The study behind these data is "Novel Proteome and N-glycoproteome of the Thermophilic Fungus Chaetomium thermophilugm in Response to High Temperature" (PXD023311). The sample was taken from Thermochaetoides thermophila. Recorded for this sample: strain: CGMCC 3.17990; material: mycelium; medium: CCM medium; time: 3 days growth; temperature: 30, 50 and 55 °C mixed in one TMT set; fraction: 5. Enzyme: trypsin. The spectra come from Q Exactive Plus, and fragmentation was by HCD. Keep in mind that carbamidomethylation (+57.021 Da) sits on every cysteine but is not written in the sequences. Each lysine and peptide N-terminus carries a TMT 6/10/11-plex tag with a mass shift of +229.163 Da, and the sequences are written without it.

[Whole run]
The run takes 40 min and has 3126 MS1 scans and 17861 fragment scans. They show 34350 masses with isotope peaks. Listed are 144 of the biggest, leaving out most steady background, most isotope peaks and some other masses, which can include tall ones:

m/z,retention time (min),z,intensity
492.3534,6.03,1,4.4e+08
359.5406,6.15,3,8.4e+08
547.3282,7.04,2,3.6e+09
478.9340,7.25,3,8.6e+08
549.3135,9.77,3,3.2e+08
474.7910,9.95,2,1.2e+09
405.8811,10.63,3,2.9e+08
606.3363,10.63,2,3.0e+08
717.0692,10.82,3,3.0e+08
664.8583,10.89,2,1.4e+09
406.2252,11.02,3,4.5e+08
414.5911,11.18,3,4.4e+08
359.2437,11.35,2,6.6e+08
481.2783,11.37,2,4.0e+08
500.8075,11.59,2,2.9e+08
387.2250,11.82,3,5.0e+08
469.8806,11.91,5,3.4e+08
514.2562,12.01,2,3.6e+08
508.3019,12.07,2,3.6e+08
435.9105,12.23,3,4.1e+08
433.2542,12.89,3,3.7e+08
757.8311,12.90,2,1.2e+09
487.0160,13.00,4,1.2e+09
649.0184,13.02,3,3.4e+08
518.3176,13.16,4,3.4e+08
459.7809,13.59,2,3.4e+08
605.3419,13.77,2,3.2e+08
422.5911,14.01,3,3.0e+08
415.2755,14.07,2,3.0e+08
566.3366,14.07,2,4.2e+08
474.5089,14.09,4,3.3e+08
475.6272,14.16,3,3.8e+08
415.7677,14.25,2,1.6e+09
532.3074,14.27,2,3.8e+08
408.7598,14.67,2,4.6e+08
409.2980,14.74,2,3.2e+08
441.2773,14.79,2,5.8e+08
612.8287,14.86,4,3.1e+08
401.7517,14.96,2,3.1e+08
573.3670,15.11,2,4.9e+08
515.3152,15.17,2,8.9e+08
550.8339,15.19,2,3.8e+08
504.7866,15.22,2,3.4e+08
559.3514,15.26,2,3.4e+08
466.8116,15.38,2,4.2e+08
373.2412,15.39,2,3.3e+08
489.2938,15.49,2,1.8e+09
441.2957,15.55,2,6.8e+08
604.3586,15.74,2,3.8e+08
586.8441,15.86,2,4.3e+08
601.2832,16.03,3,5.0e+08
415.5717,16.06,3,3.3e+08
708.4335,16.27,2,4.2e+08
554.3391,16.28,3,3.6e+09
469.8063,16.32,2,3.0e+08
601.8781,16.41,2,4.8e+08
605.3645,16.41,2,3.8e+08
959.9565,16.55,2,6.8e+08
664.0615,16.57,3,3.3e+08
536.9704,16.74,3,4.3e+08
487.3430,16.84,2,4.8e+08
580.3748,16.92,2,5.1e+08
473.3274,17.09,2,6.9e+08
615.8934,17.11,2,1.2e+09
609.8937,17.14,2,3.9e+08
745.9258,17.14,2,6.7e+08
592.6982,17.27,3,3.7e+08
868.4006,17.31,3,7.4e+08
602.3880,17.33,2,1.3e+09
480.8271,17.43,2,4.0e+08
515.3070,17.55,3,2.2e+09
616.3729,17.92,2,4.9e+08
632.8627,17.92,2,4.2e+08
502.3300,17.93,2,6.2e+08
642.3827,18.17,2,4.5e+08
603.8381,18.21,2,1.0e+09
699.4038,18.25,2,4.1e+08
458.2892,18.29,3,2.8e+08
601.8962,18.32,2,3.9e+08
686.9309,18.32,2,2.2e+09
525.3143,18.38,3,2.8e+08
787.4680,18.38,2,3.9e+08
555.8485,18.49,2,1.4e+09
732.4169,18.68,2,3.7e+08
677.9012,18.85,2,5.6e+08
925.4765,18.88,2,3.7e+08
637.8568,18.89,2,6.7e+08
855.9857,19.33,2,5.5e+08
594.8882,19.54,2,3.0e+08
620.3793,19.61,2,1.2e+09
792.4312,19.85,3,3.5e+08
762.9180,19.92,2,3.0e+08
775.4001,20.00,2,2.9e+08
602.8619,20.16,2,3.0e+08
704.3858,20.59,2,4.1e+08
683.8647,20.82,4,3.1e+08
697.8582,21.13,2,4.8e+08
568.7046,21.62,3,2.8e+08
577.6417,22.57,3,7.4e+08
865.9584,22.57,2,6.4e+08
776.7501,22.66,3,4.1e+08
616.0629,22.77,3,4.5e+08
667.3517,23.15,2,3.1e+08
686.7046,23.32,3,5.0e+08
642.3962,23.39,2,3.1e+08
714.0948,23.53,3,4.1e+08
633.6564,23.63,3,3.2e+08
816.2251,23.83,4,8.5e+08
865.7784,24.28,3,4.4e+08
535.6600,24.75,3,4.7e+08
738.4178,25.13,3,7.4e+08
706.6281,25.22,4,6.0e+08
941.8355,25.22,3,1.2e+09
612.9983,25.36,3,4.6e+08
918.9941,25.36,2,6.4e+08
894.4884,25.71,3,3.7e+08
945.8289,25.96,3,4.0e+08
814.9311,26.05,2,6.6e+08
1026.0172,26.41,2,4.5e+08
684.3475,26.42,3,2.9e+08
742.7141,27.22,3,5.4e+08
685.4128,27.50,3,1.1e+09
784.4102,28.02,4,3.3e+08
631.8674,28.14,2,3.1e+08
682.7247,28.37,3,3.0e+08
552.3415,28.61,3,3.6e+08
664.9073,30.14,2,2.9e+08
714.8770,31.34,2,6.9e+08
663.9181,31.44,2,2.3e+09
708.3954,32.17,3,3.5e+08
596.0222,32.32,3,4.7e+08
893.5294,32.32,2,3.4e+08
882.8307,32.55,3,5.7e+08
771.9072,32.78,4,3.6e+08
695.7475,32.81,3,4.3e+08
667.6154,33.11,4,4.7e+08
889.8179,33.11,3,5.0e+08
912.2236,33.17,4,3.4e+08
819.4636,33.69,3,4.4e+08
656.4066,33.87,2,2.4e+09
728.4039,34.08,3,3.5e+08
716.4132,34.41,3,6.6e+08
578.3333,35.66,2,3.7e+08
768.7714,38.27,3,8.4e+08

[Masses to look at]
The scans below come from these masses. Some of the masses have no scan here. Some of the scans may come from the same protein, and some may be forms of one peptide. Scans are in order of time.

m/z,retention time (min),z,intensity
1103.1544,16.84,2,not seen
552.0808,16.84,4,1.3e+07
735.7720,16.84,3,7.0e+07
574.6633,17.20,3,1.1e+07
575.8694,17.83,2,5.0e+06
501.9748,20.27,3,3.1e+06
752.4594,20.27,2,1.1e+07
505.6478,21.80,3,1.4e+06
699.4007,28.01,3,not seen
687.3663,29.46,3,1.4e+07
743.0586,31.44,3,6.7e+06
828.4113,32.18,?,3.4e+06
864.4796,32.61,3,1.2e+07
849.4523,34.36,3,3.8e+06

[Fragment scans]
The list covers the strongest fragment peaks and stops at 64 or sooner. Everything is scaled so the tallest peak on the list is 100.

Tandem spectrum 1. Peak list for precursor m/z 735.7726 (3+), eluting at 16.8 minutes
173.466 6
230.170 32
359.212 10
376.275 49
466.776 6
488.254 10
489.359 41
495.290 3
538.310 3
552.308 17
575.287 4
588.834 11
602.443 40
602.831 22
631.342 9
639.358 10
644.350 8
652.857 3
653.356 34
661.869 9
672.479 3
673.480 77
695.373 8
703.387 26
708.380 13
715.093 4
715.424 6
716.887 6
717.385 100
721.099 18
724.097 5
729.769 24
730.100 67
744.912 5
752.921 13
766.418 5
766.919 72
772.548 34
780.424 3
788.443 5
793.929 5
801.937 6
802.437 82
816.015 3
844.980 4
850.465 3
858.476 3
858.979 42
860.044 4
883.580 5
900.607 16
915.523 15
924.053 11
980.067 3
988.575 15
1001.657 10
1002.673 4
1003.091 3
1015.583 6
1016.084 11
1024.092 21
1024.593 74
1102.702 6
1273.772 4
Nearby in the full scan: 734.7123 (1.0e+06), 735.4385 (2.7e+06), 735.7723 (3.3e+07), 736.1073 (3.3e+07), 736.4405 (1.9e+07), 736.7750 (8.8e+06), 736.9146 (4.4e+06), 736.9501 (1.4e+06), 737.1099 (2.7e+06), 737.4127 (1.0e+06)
Proposed peptide: EESKGNTTQVALIK
Posterior probability: 99%
Protein: Putative 14-3-3 protein (CTHT_0054410, G0SBQ5, Chaetomium thermophilum)
Matched peaks: tag ion at 230.170, b(1) at 359.212, y(1) at 376.275, b(4)^2+ at 466.776, b(2) at 488.254, y(2) at 489.359, b(5)^2+ at 495.290, b(6)^2+ at 552.308, b(3) at 575.287, y(3) at 602.443, b(7)^2+ at 602.831, b(8)-H2O^2+ at 644.350, b(8)^2+ at 653.356, y(4) at 673.480, b(9)-H2O^2+ at 708.380, b(9)^2+ at 717.385, precursor-H2O^3+ at 729.769, precursor-NH3^3+ at 730.100, b(10)^2+ at 766.919, y(5) at 772.548, b(11)-NH3^2+ at 793.929, b(11)^2+ at 802.437, y(11)^2+ at 816.015, b(12)-NH3^2+ at 850.465, b(12)^2+ at 858.979, y(6)-NH3 at 883.580, y(6) at 900.607, b(13)^2+ at 915.523, y(13)^2+ at 924.053, y(7) at 1001.657, y(8) at 1102.702, y(10) at 1273.772

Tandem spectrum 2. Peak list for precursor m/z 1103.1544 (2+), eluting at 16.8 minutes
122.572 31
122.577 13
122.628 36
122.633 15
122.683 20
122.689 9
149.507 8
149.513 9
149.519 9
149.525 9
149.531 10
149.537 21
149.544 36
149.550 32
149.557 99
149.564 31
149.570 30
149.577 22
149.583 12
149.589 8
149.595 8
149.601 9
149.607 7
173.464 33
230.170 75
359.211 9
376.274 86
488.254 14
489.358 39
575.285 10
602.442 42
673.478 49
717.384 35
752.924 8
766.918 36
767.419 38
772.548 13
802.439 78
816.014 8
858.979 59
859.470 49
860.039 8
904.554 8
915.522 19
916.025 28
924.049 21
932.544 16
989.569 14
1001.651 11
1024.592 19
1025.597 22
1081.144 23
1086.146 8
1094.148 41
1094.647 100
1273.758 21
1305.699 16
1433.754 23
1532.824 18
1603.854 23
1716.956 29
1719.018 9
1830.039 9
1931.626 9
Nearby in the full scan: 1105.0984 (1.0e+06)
Same neutral mass as scan 1, in a different charge state and at about the same time. Recurring here: that scan's y(2), y(3), y(4), y(5), y(7), y(10), y(11)^2+ and y(13)^2+.
Proposed peptide: EESKGNTTQVALIK
Posterior probability: 99%
Protein: Putative 14-3-3 protein (CTHT_0054410, G0SBQ5, Chaetomium thermophilum)
Matched peaks: tag ion at 230.170, b(1) at 359.211, y(1) at 376.274, b(2) at 488.254, y(2) at 489.358, b(3) at 575.285, y(3) at 602.442, y(4) at 673.478, b(9)^2+ at 717.384, b(10)^2+ at 766.918, b(10)^2+ iso1 at 767.419, y(5) at 772.548, b(11)^2+ at 802.439, y(11)^2+ at 816.014, b(12)^2+ at 858.979, b(13)^2+ at 915.522, b(13)^2+ iso1 at 916.025, y(13)^2+ at 924.049, b(4) at 932.544, b(5) at 989.569, y(7) at 1001.651, precursor-H2O^2+ at 1094.148, precursor-NH3^2+ at 1094.647, y(10) at 1273.758, b(8) at 1305.699, b(9) at 1433.754, b(10) at 1532.824, b(11) at 1603.854, b(12) at 1716.956, b(13) at 1830.039

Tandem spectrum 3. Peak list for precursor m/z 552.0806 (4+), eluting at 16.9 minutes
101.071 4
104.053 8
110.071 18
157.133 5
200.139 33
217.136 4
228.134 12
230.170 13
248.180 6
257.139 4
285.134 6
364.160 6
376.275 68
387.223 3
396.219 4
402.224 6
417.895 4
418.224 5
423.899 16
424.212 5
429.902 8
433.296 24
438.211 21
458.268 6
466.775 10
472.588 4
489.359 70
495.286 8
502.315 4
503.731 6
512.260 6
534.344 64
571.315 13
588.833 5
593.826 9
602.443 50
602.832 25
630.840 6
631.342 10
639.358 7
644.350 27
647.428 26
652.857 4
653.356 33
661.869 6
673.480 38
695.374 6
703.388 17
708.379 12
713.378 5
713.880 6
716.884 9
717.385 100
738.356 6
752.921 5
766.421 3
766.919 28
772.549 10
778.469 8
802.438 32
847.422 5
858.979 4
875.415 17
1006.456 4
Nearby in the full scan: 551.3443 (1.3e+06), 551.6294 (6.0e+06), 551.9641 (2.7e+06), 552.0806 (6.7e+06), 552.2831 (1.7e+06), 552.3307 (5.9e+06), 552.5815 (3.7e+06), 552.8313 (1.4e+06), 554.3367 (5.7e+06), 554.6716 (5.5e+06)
The same neutral mass as scan 2, at another charge and at about the same time. The peaks in common include that scan's b(10)^2+, b(11)^2+, b(12)^2+, y(1), y(2), y(3), y(4) and y(5).
Proposed peptide: EESKGNTTQVALIK
Posterior probability: 99%
Protein: Putative 14-3-3 protein (CTHT_0054410, G0SBQ5, Chaetomium thermophilum)
Matched peaks: Imm-Q at 101.071, internal QV-CO at 200.139, internal QV at 228.134, tag ion at 230.170, y(1) at 376.275, b(4)^2+ at 466.775, y(2) at 489.359, b(5)^2+ at 495.286, internal SKG at 502.315, b(7)-H2O^2+ at 593.826, y(3) at 602.443, b(7)^2+ at 602.832, b(8)-H2O^2+ at 644.350, b(8)^2+ at 653.356, y(4) at 673.480, b(9)-H2O^2+ at 708.379, b(9)^2+ at 717.385, b(10)^2+ at 766.919, y(5) at 772.549, b(11)^2+ at 802.438, b(12)^2+ at 858.979

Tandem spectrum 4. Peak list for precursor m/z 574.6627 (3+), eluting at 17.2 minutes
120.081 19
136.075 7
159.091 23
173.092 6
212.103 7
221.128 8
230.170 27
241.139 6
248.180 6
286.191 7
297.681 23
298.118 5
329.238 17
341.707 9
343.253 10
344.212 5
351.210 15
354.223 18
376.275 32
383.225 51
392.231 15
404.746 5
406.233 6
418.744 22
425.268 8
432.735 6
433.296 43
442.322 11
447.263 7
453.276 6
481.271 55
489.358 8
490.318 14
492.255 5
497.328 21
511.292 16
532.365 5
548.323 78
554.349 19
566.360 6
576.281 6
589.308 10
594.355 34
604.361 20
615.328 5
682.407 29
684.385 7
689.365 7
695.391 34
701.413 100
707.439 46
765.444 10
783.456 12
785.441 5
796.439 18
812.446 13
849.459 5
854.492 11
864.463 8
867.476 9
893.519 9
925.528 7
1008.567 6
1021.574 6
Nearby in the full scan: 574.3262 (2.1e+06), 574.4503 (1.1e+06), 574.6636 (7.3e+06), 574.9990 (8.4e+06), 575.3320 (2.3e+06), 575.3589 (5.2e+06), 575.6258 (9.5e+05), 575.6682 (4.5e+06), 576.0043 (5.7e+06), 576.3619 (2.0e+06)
Proposed peptide: NHILWQPNNK
Posterior probability: 99%
Protein: Ribosomal protein bL31m N-terminal domain-containing protein (CTHT_0068300, G0SH12, Chaetomium thermophilum)
Matched peaks: Imm-W at 159.091, internal PN at 212.103, tag ion at 230.170, b(2)^2+ at 241.139, b(3)^2+ at 297.681, b(1) at 344.212, y(4)^2+ at 351.210, b(4)^2+ at 354.223, y(1) at 376.275, b(5)^2+ at 447.263, a(2) at 453.276, b(2) at 481.271, y(2) at 490.318, b(6)^2+ at 511.292, a(3) at 566.360, b(3) at 594.355, y(3) at 604.361, y(4)-NH3 at 684.385, y(4) at 701.413, b(4) at 707.439, y(5)-NH3 at 812.446, b(5) at 893.519, b(6) at 1021.574

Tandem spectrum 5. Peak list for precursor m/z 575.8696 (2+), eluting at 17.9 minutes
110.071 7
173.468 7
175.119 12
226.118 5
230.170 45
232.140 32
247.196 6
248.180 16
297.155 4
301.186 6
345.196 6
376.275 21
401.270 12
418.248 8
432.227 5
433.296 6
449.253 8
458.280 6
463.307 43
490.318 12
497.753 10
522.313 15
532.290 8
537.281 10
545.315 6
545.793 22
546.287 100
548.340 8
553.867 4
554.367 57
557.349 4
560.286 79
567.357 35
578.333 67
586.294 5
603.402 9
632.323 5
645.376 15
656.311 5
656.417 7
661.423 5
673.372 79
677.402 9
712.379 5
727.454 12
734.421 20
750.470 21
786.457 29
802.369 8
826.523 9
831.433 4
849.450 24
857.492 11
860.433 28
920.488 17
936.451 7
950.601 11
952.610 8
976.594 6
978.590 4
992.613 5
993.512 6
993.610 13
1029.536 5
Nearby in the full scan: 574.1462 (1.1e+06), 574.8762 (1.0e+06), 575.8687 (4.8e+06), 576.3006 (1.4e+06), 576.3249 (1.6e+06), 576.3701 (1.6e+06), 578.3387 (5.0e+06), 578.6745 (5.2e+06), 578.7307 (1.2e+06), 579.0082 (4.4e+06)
Proposed peptide: unknown

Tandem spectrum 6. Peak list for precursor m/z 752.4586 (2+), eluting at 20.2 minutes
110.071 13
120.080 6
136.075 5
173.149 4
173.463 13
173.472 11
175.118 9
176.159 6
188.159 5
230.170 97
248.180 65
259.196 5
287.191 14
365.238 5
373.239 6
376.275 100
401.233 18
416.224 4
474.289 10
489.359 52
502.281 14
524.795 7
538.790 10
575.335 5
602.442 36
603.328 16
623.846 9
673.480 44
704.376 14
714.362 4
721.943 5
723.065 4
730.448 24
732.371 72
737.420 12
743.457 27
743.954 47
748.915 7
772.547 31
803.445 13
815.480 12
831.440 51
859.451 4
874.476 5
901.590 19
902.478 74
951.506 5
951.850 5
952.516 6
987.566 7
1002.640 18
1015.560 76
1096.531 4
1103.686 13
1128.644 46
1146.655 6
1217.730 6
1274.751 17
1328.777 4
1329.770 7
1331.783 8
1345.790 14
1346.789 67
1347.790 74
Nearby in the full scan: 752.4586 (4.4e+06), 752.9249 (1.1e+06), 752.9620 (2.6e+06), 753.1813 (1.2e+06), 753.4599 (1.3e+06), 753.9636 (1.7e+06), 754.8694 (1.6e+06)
Relative to scan 3, this peptide measures about 701.39 Da lighter. The peaks in common include scan 3's y(1), y(2), y(3), y(4) and y(5).
Proposed peptide: GNTTQ[+0.9840]VALIK
Posterior probability: 99%
Protein: Putative 14-3-3 protein (CTHT_0054410, G0SBQ5, Chaetomium thermophilum)
Matched peaks: tag ion at 230.170, a(1) at 259.196, b(1) at 287.191, a(2) at 373.239, y(1) at 376.275, b(2) at 401.233, a(3) at 474.289, y(2) at 489.359, b(3) at 502.281, a(4) at 575.335, y(3) at 602.442, b(4) at 603.328, y(4) at 673.480, a(5) at 704.376, b(5)-H2O at 714.362, b(5) at 732.371, precursor-H2O^2+ at 743.457, precursor-H2O^2+ iso1 at 743.954, y(5) at 772.547, a(6) at 803.445, b(6) at 831.440, a(7) at 874.476, y(6) at 901.590, b(7) at 902.478, a(8) at 987.566, y(7) at 1002.640, b(8) at 1015.560, y(8) at 1103.686, b(9) at 1128.644, y(9) at 1217.730

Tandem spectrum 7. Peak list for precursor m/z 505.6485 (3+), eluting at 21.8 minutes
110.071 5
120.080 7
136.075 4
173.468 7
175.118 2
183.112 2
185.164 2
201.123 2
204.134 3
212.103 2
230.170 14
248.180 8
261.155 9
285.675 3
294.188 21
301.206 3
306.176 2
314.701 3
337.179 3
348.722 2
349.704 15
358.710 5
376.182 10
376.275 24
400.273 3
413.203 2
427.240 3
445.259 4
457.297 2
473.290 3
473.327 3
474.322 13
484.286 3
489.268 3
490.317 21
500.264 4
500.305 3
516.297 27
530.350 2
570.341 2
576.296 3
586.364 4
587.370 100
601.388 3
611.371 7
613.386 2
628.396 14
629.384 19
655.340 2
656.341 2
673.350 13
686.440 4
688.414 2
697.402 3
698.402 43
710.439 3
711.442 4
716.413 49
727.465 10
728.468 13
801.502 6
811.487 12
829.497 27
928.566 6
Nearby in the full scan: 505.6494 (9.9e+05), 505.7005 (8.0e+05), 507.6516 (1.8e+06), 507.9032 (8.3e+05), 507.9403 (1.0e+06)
Proposed peptide: AGSAISLVPNK
Posterior probability: 99%
Protein: Uncharacterized protein (CTHT_0034430, G0S6C6, Chaetomium thermophilum)
Matched peaks: internal IS-H2O at 183.112, internal IS at 201.123, internal PN at 212.103, tag ion at 230.170, y(3)-NH3^2+ at 285.675, y(3)^2+ at 294.188, b(1) at 301.206, y(1) at 376.275, b(3) at 445.259, y(2)-NH3 at 473.290, y(2) at 490.317, b(4) at 516.297, y(3)-NH3 at 570.341, y(3) at 587.370, a(5) at 601.388, b(5)-H2O at 611.371, b(5) at 629.384, y(4) at 686.440, a(6) at 688.414, b(6)-H2O at 698.402, b(6) at 716.413, a(7) at 801.502, b(7)-H2O at 811.487, b(7) at 829.497, b(8) at 928.566

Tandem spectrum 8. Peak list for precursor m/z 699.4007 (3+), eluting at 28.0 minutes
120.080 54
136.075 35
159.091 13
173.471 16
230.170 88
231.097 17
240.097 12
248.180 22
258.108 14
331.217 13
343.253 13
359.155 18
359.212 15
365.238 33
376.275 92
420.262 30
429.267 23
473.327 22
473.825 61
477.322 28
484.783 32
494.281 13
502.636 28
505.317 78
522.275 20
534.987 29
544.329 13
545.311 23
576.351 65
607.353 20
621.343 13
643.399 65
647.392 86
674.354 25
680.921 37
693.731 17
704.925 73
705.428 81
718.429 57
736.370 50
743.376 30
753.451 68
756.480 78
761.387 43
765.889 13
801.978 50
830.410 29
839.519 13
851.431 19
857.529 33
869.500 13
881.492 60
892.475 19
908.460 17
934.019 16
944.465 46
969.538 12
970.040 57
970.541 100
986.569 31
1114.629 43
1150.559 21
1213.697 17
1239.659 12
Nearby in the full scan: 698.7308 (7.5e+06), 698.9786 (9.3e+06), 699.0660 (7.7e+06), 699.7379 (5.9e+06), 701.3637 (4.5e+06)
Proposed peptide: LGSGVLTEQVYAAAEK picked at isotope +2
Posterior probability: 99%
Protein: Isoamyl alcohol oxidase-like protein (CTHT_0064240, G0SEM1, Chaetomium thermophilum)
Matched peaks: Imm-Y at 136.075, tag ion at 230.170, b(1) at 343.253, internal TEQ at 359.155, y(1) at 376.275, y(2) at 505.317, b(4) at 544.329, y(3) at 576.351, b(5) at 643.399, y(4) at 647.392, y(5) at 718.429, b(6) at 756.480, b(7)-H2O at 839.519, b(7) at 857.529, y(6) at 881.492, b(8) at 986.569, b(9) at 1114.629, b(10) at 1213.697

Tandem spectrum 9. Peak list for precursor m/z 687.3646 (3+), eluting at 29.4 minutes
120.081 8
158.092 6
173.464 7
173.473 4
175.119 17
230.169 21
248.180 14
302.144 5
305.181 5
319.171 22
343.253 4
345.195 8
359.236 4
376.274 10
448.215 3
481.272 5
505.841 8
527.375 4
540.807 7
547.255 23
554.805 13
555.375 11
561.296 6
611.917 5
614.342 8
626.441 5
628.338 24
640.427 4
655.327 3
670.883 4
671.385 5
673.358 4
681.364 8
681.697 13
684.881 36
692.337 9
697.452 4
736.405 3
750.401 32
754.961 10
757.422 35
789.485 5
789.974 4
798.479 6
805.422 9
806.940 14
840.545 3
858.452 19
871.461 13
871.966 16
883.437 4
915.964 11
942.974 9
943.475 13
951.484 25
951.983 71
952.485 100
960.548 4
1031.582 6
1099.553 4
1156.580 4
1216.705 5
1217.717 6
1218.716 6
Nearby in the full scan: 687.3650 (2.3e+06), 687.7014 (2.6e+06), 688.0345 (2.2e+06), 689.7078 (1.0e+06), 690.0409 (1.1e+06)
Proposed peptide: DSDKGFFLMIEGSR
Posterior probability: 99%
Protein: Alkaline phosphatase (CTHT_0027060, G0S6W0, Chaetomium thermophilum)
Matched peaks: Imm-F at 120.081, y(1)-NH3 at 158.092, y(1) at 175.119, tag ion at 230.169, y(3)-NH3 at 302.144, y(3) at 319.171, b(1) at 345.195, y(4) at 448.215, b(5)^2+ at 481.272, b(3) at 547.255, b(6)^2+ at 554.805, y(5) at 561.296, b(7)^2+ at 628.338, precursor-H2O^3+ at 681.364, precursor-NH3^3+ at 681.697, b(8)^2+ at 684.881, y(6) at 692.337, b(9)^2+ at 750.401, y(11)^2+ at 757.422, y(7) at 805.422, b(10)^2+ at 806.940, y(13)^2+ at 858.452, b(11)^2+ at 871.461, b(11)^2+ iso1 at 871.966, y(8) at 952.485, y(9) at 1099.553, y(10) at 1156.580

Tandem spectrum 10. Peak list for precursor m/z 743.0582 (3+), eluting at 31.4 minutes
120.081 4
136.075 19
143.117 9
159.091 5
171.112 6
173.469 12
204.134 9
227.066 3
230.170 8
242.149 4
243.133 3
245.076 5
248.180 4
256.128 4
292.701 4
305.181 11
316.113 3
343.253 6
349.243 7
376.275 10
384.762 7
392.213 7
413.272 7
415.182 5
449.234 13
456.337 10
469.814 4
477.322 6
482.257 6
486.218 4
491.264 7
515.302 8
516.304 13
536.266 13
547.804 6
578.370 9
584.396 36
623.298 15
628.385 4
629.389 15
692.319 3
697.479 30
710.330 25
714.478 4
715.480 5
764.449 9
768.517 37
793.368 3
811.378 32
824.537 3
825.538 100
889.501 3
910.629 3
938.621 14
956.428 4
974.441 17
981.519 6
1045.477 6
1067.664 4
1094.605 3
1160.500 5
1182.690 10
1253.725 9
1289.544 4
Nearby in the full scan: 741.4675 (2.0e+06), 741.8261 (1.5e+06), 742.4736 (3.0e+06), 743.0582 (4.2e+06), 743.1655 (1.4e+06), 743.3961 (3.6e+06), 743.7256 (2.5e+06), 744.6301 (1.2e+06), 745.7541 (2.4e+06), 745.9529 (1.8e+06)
Proposed peptide: LLQLGASEFFRAGEGDER picked at isotope +3
Posterior probability: 45%
Protein: Uncharacterized protein (CTHT_0034430, G0S6C6, Chaetomium thermophilum), if the peptide is right
Matched peaks: Imm-F at 120.081, tag ion at 230.170, internal LGA at 242.149, b(1) at 343.253, b(2) at 456.337, b(3) at 584.396, b(4) at 697.479, b(6) at 825.538

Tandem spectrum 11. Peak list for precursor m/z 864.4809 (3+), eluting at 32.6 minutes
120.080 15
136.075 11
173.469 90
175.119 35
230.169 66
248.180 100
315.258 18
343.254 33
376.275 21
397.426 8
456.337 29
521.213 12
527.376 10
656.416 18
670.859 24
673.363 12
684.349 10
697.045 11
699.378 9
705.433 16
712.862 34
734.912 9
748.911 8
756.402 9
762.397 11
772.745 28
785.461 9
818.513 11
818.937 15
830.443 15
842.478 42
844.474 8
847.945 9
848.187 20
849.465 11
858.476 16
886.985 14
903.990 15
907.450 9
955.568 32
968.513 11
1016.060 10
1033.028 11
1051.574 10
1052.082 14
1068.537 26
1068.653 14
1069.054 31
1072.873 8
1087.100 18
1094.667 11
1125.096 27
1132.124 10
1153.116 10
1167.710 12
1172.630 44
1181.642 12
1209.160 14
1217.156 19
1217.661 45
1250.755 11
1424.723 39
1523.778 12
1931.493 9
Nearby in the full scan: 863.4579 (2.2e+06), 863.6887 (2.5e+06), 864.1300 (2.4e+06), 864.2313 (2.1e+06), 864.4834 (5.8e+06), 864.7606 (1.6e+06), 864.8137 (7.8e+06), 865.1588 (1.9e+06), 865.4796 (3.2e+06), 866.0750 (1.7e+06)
Proposed peptide: not identified

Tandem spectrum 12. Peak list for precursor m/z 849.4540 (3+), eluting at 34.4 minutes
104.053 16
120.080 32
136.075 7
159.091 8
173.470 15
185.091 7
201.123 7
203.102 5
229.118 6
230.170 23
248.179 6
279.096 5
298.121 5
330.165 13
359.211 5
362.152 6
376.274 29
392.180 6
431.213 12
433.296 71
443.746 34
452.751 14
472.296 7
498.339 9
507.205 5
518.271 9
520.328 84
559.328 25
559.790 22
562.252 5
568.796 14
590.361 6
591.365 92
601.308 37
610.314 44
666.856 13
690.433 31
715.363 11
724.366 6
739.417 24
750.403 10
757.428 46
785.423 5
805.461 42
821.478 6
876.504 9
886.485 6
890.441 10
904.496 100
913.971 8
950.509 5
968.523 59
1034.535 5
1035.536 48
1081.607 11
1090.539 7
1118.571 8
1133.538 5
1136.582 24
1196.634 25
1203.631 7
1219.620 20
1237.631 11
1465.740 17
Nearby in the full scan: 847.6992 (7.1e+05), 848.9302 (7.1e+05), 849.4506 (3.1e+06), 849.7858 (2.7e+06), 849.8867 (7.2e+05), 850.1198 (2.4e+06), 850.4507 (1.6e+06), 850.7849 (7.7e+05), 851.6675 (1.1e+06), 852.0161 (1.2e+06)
Proposed peptide: EISPTFMTTIDIYDVASGK
Posterior probability: 99%
Protein: Kelch repeat-containing protein (CTHT_0037860, G0S878, Chaetomium thermophilum)
Matched peaks: Imm-M at 104.053, Imm-F at 120.080, Imm-Y at 136.075, internal SP at 185.091, internal IS at 201.123, internal TT at 203.102, internal ID at 229.118, tag ion at 230.170, internal YD at 279.096, internal TID at 330.165, b(1) at 359.211, y(1) at 376.274, internal DIY at 392.180, internal TTID at 431.213, y(2) at 433.296, b(2) at 472.296, internal DIYD at 507.205, y(3) at 520.328, b(3) at 559.328, y(4) at 591.365, y(5) at 690.433, b(5)-H2O at 739.417, b(5) at 757.428, y(6) at 805.461, a(6) at 876.504, b(6)-H2O at 886.485, b(6) at 904.496, y(7)-H2O at 950.509, y(7) at 968.523, b(7) at 1035.536, y(8) at 1081.607, b(8)-H2O at 1118.571, b(8) at 1136.582, y(9) at 1196.634, b(9)-H2O at 1219.620, b(9) at 1237.631, b(11) at 1465.740

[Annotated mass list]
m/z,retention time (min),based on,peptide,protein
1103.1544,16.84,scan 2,EESKGNTTQVALIK,Putative 14-3-3 protein (G0SBQ5)
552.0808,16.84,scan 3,EESKGNTTQVALIK,Putative 14-3-3 protein (G0SBQ5)
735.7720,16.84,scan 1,EESKGNTTQVALIK,Putative 14-3-3 protein (G0SBQ5)
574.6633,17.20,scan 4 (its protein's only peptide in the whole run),NHILWQPNNK,Ribosomal protein bL31m N-terminal domain-containing protein (G0SH12) (rests on one peptide)
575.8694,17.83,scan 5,unassigned,-
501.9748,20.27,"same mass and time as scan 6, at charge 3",GNTTQ[+0.9840]VALIK,Putative 14-3-3 protein (G0SBQ5)
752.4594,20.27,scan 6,GNTTQ[+0.9840]VALIK,Putative 14-3-3 protein (G0SBQ5)
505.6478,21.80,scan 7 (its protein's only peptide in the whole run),AGSAISLVPNK,Uncharacterized protein (G0S6C6) (rests on one peptide)
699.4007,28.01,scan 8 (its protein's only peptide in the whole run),LGSGVLTEQVYAAAEK picked at isotope +2,Isoamyl alcohol oxidase-like protein (G0SEM1) (rests on one peptide)
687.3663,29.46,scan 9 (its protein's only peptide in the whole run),DSDKGFFLMIEGSR,Alkaline phosphatase (G0S6W0) (rests on one peptide)
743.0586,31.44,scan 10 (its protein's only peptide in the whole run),LLQLGASEFFRAGEGDER picked at isotope +3 (only a guess),"Uncharacterized protein (G0S6C6), if the peptide is right (rests on one peptide)"
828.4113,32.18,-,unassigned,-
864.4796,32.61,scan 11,unassigned,-
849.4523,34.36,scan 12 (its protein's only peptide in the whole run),EISPTFMTTIDIYDVASGK,Kelch repeat-containing protein (G0S878) (rests on one peptide)

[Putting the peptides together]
- Scans 1, 2, 3 and 6: 2 peptides of Putative 14-3-3 protein (CTHT_0054410, G0SBQ5, Chaetomium thermophilum). These scans cover residues 48-61 of its 240 residues.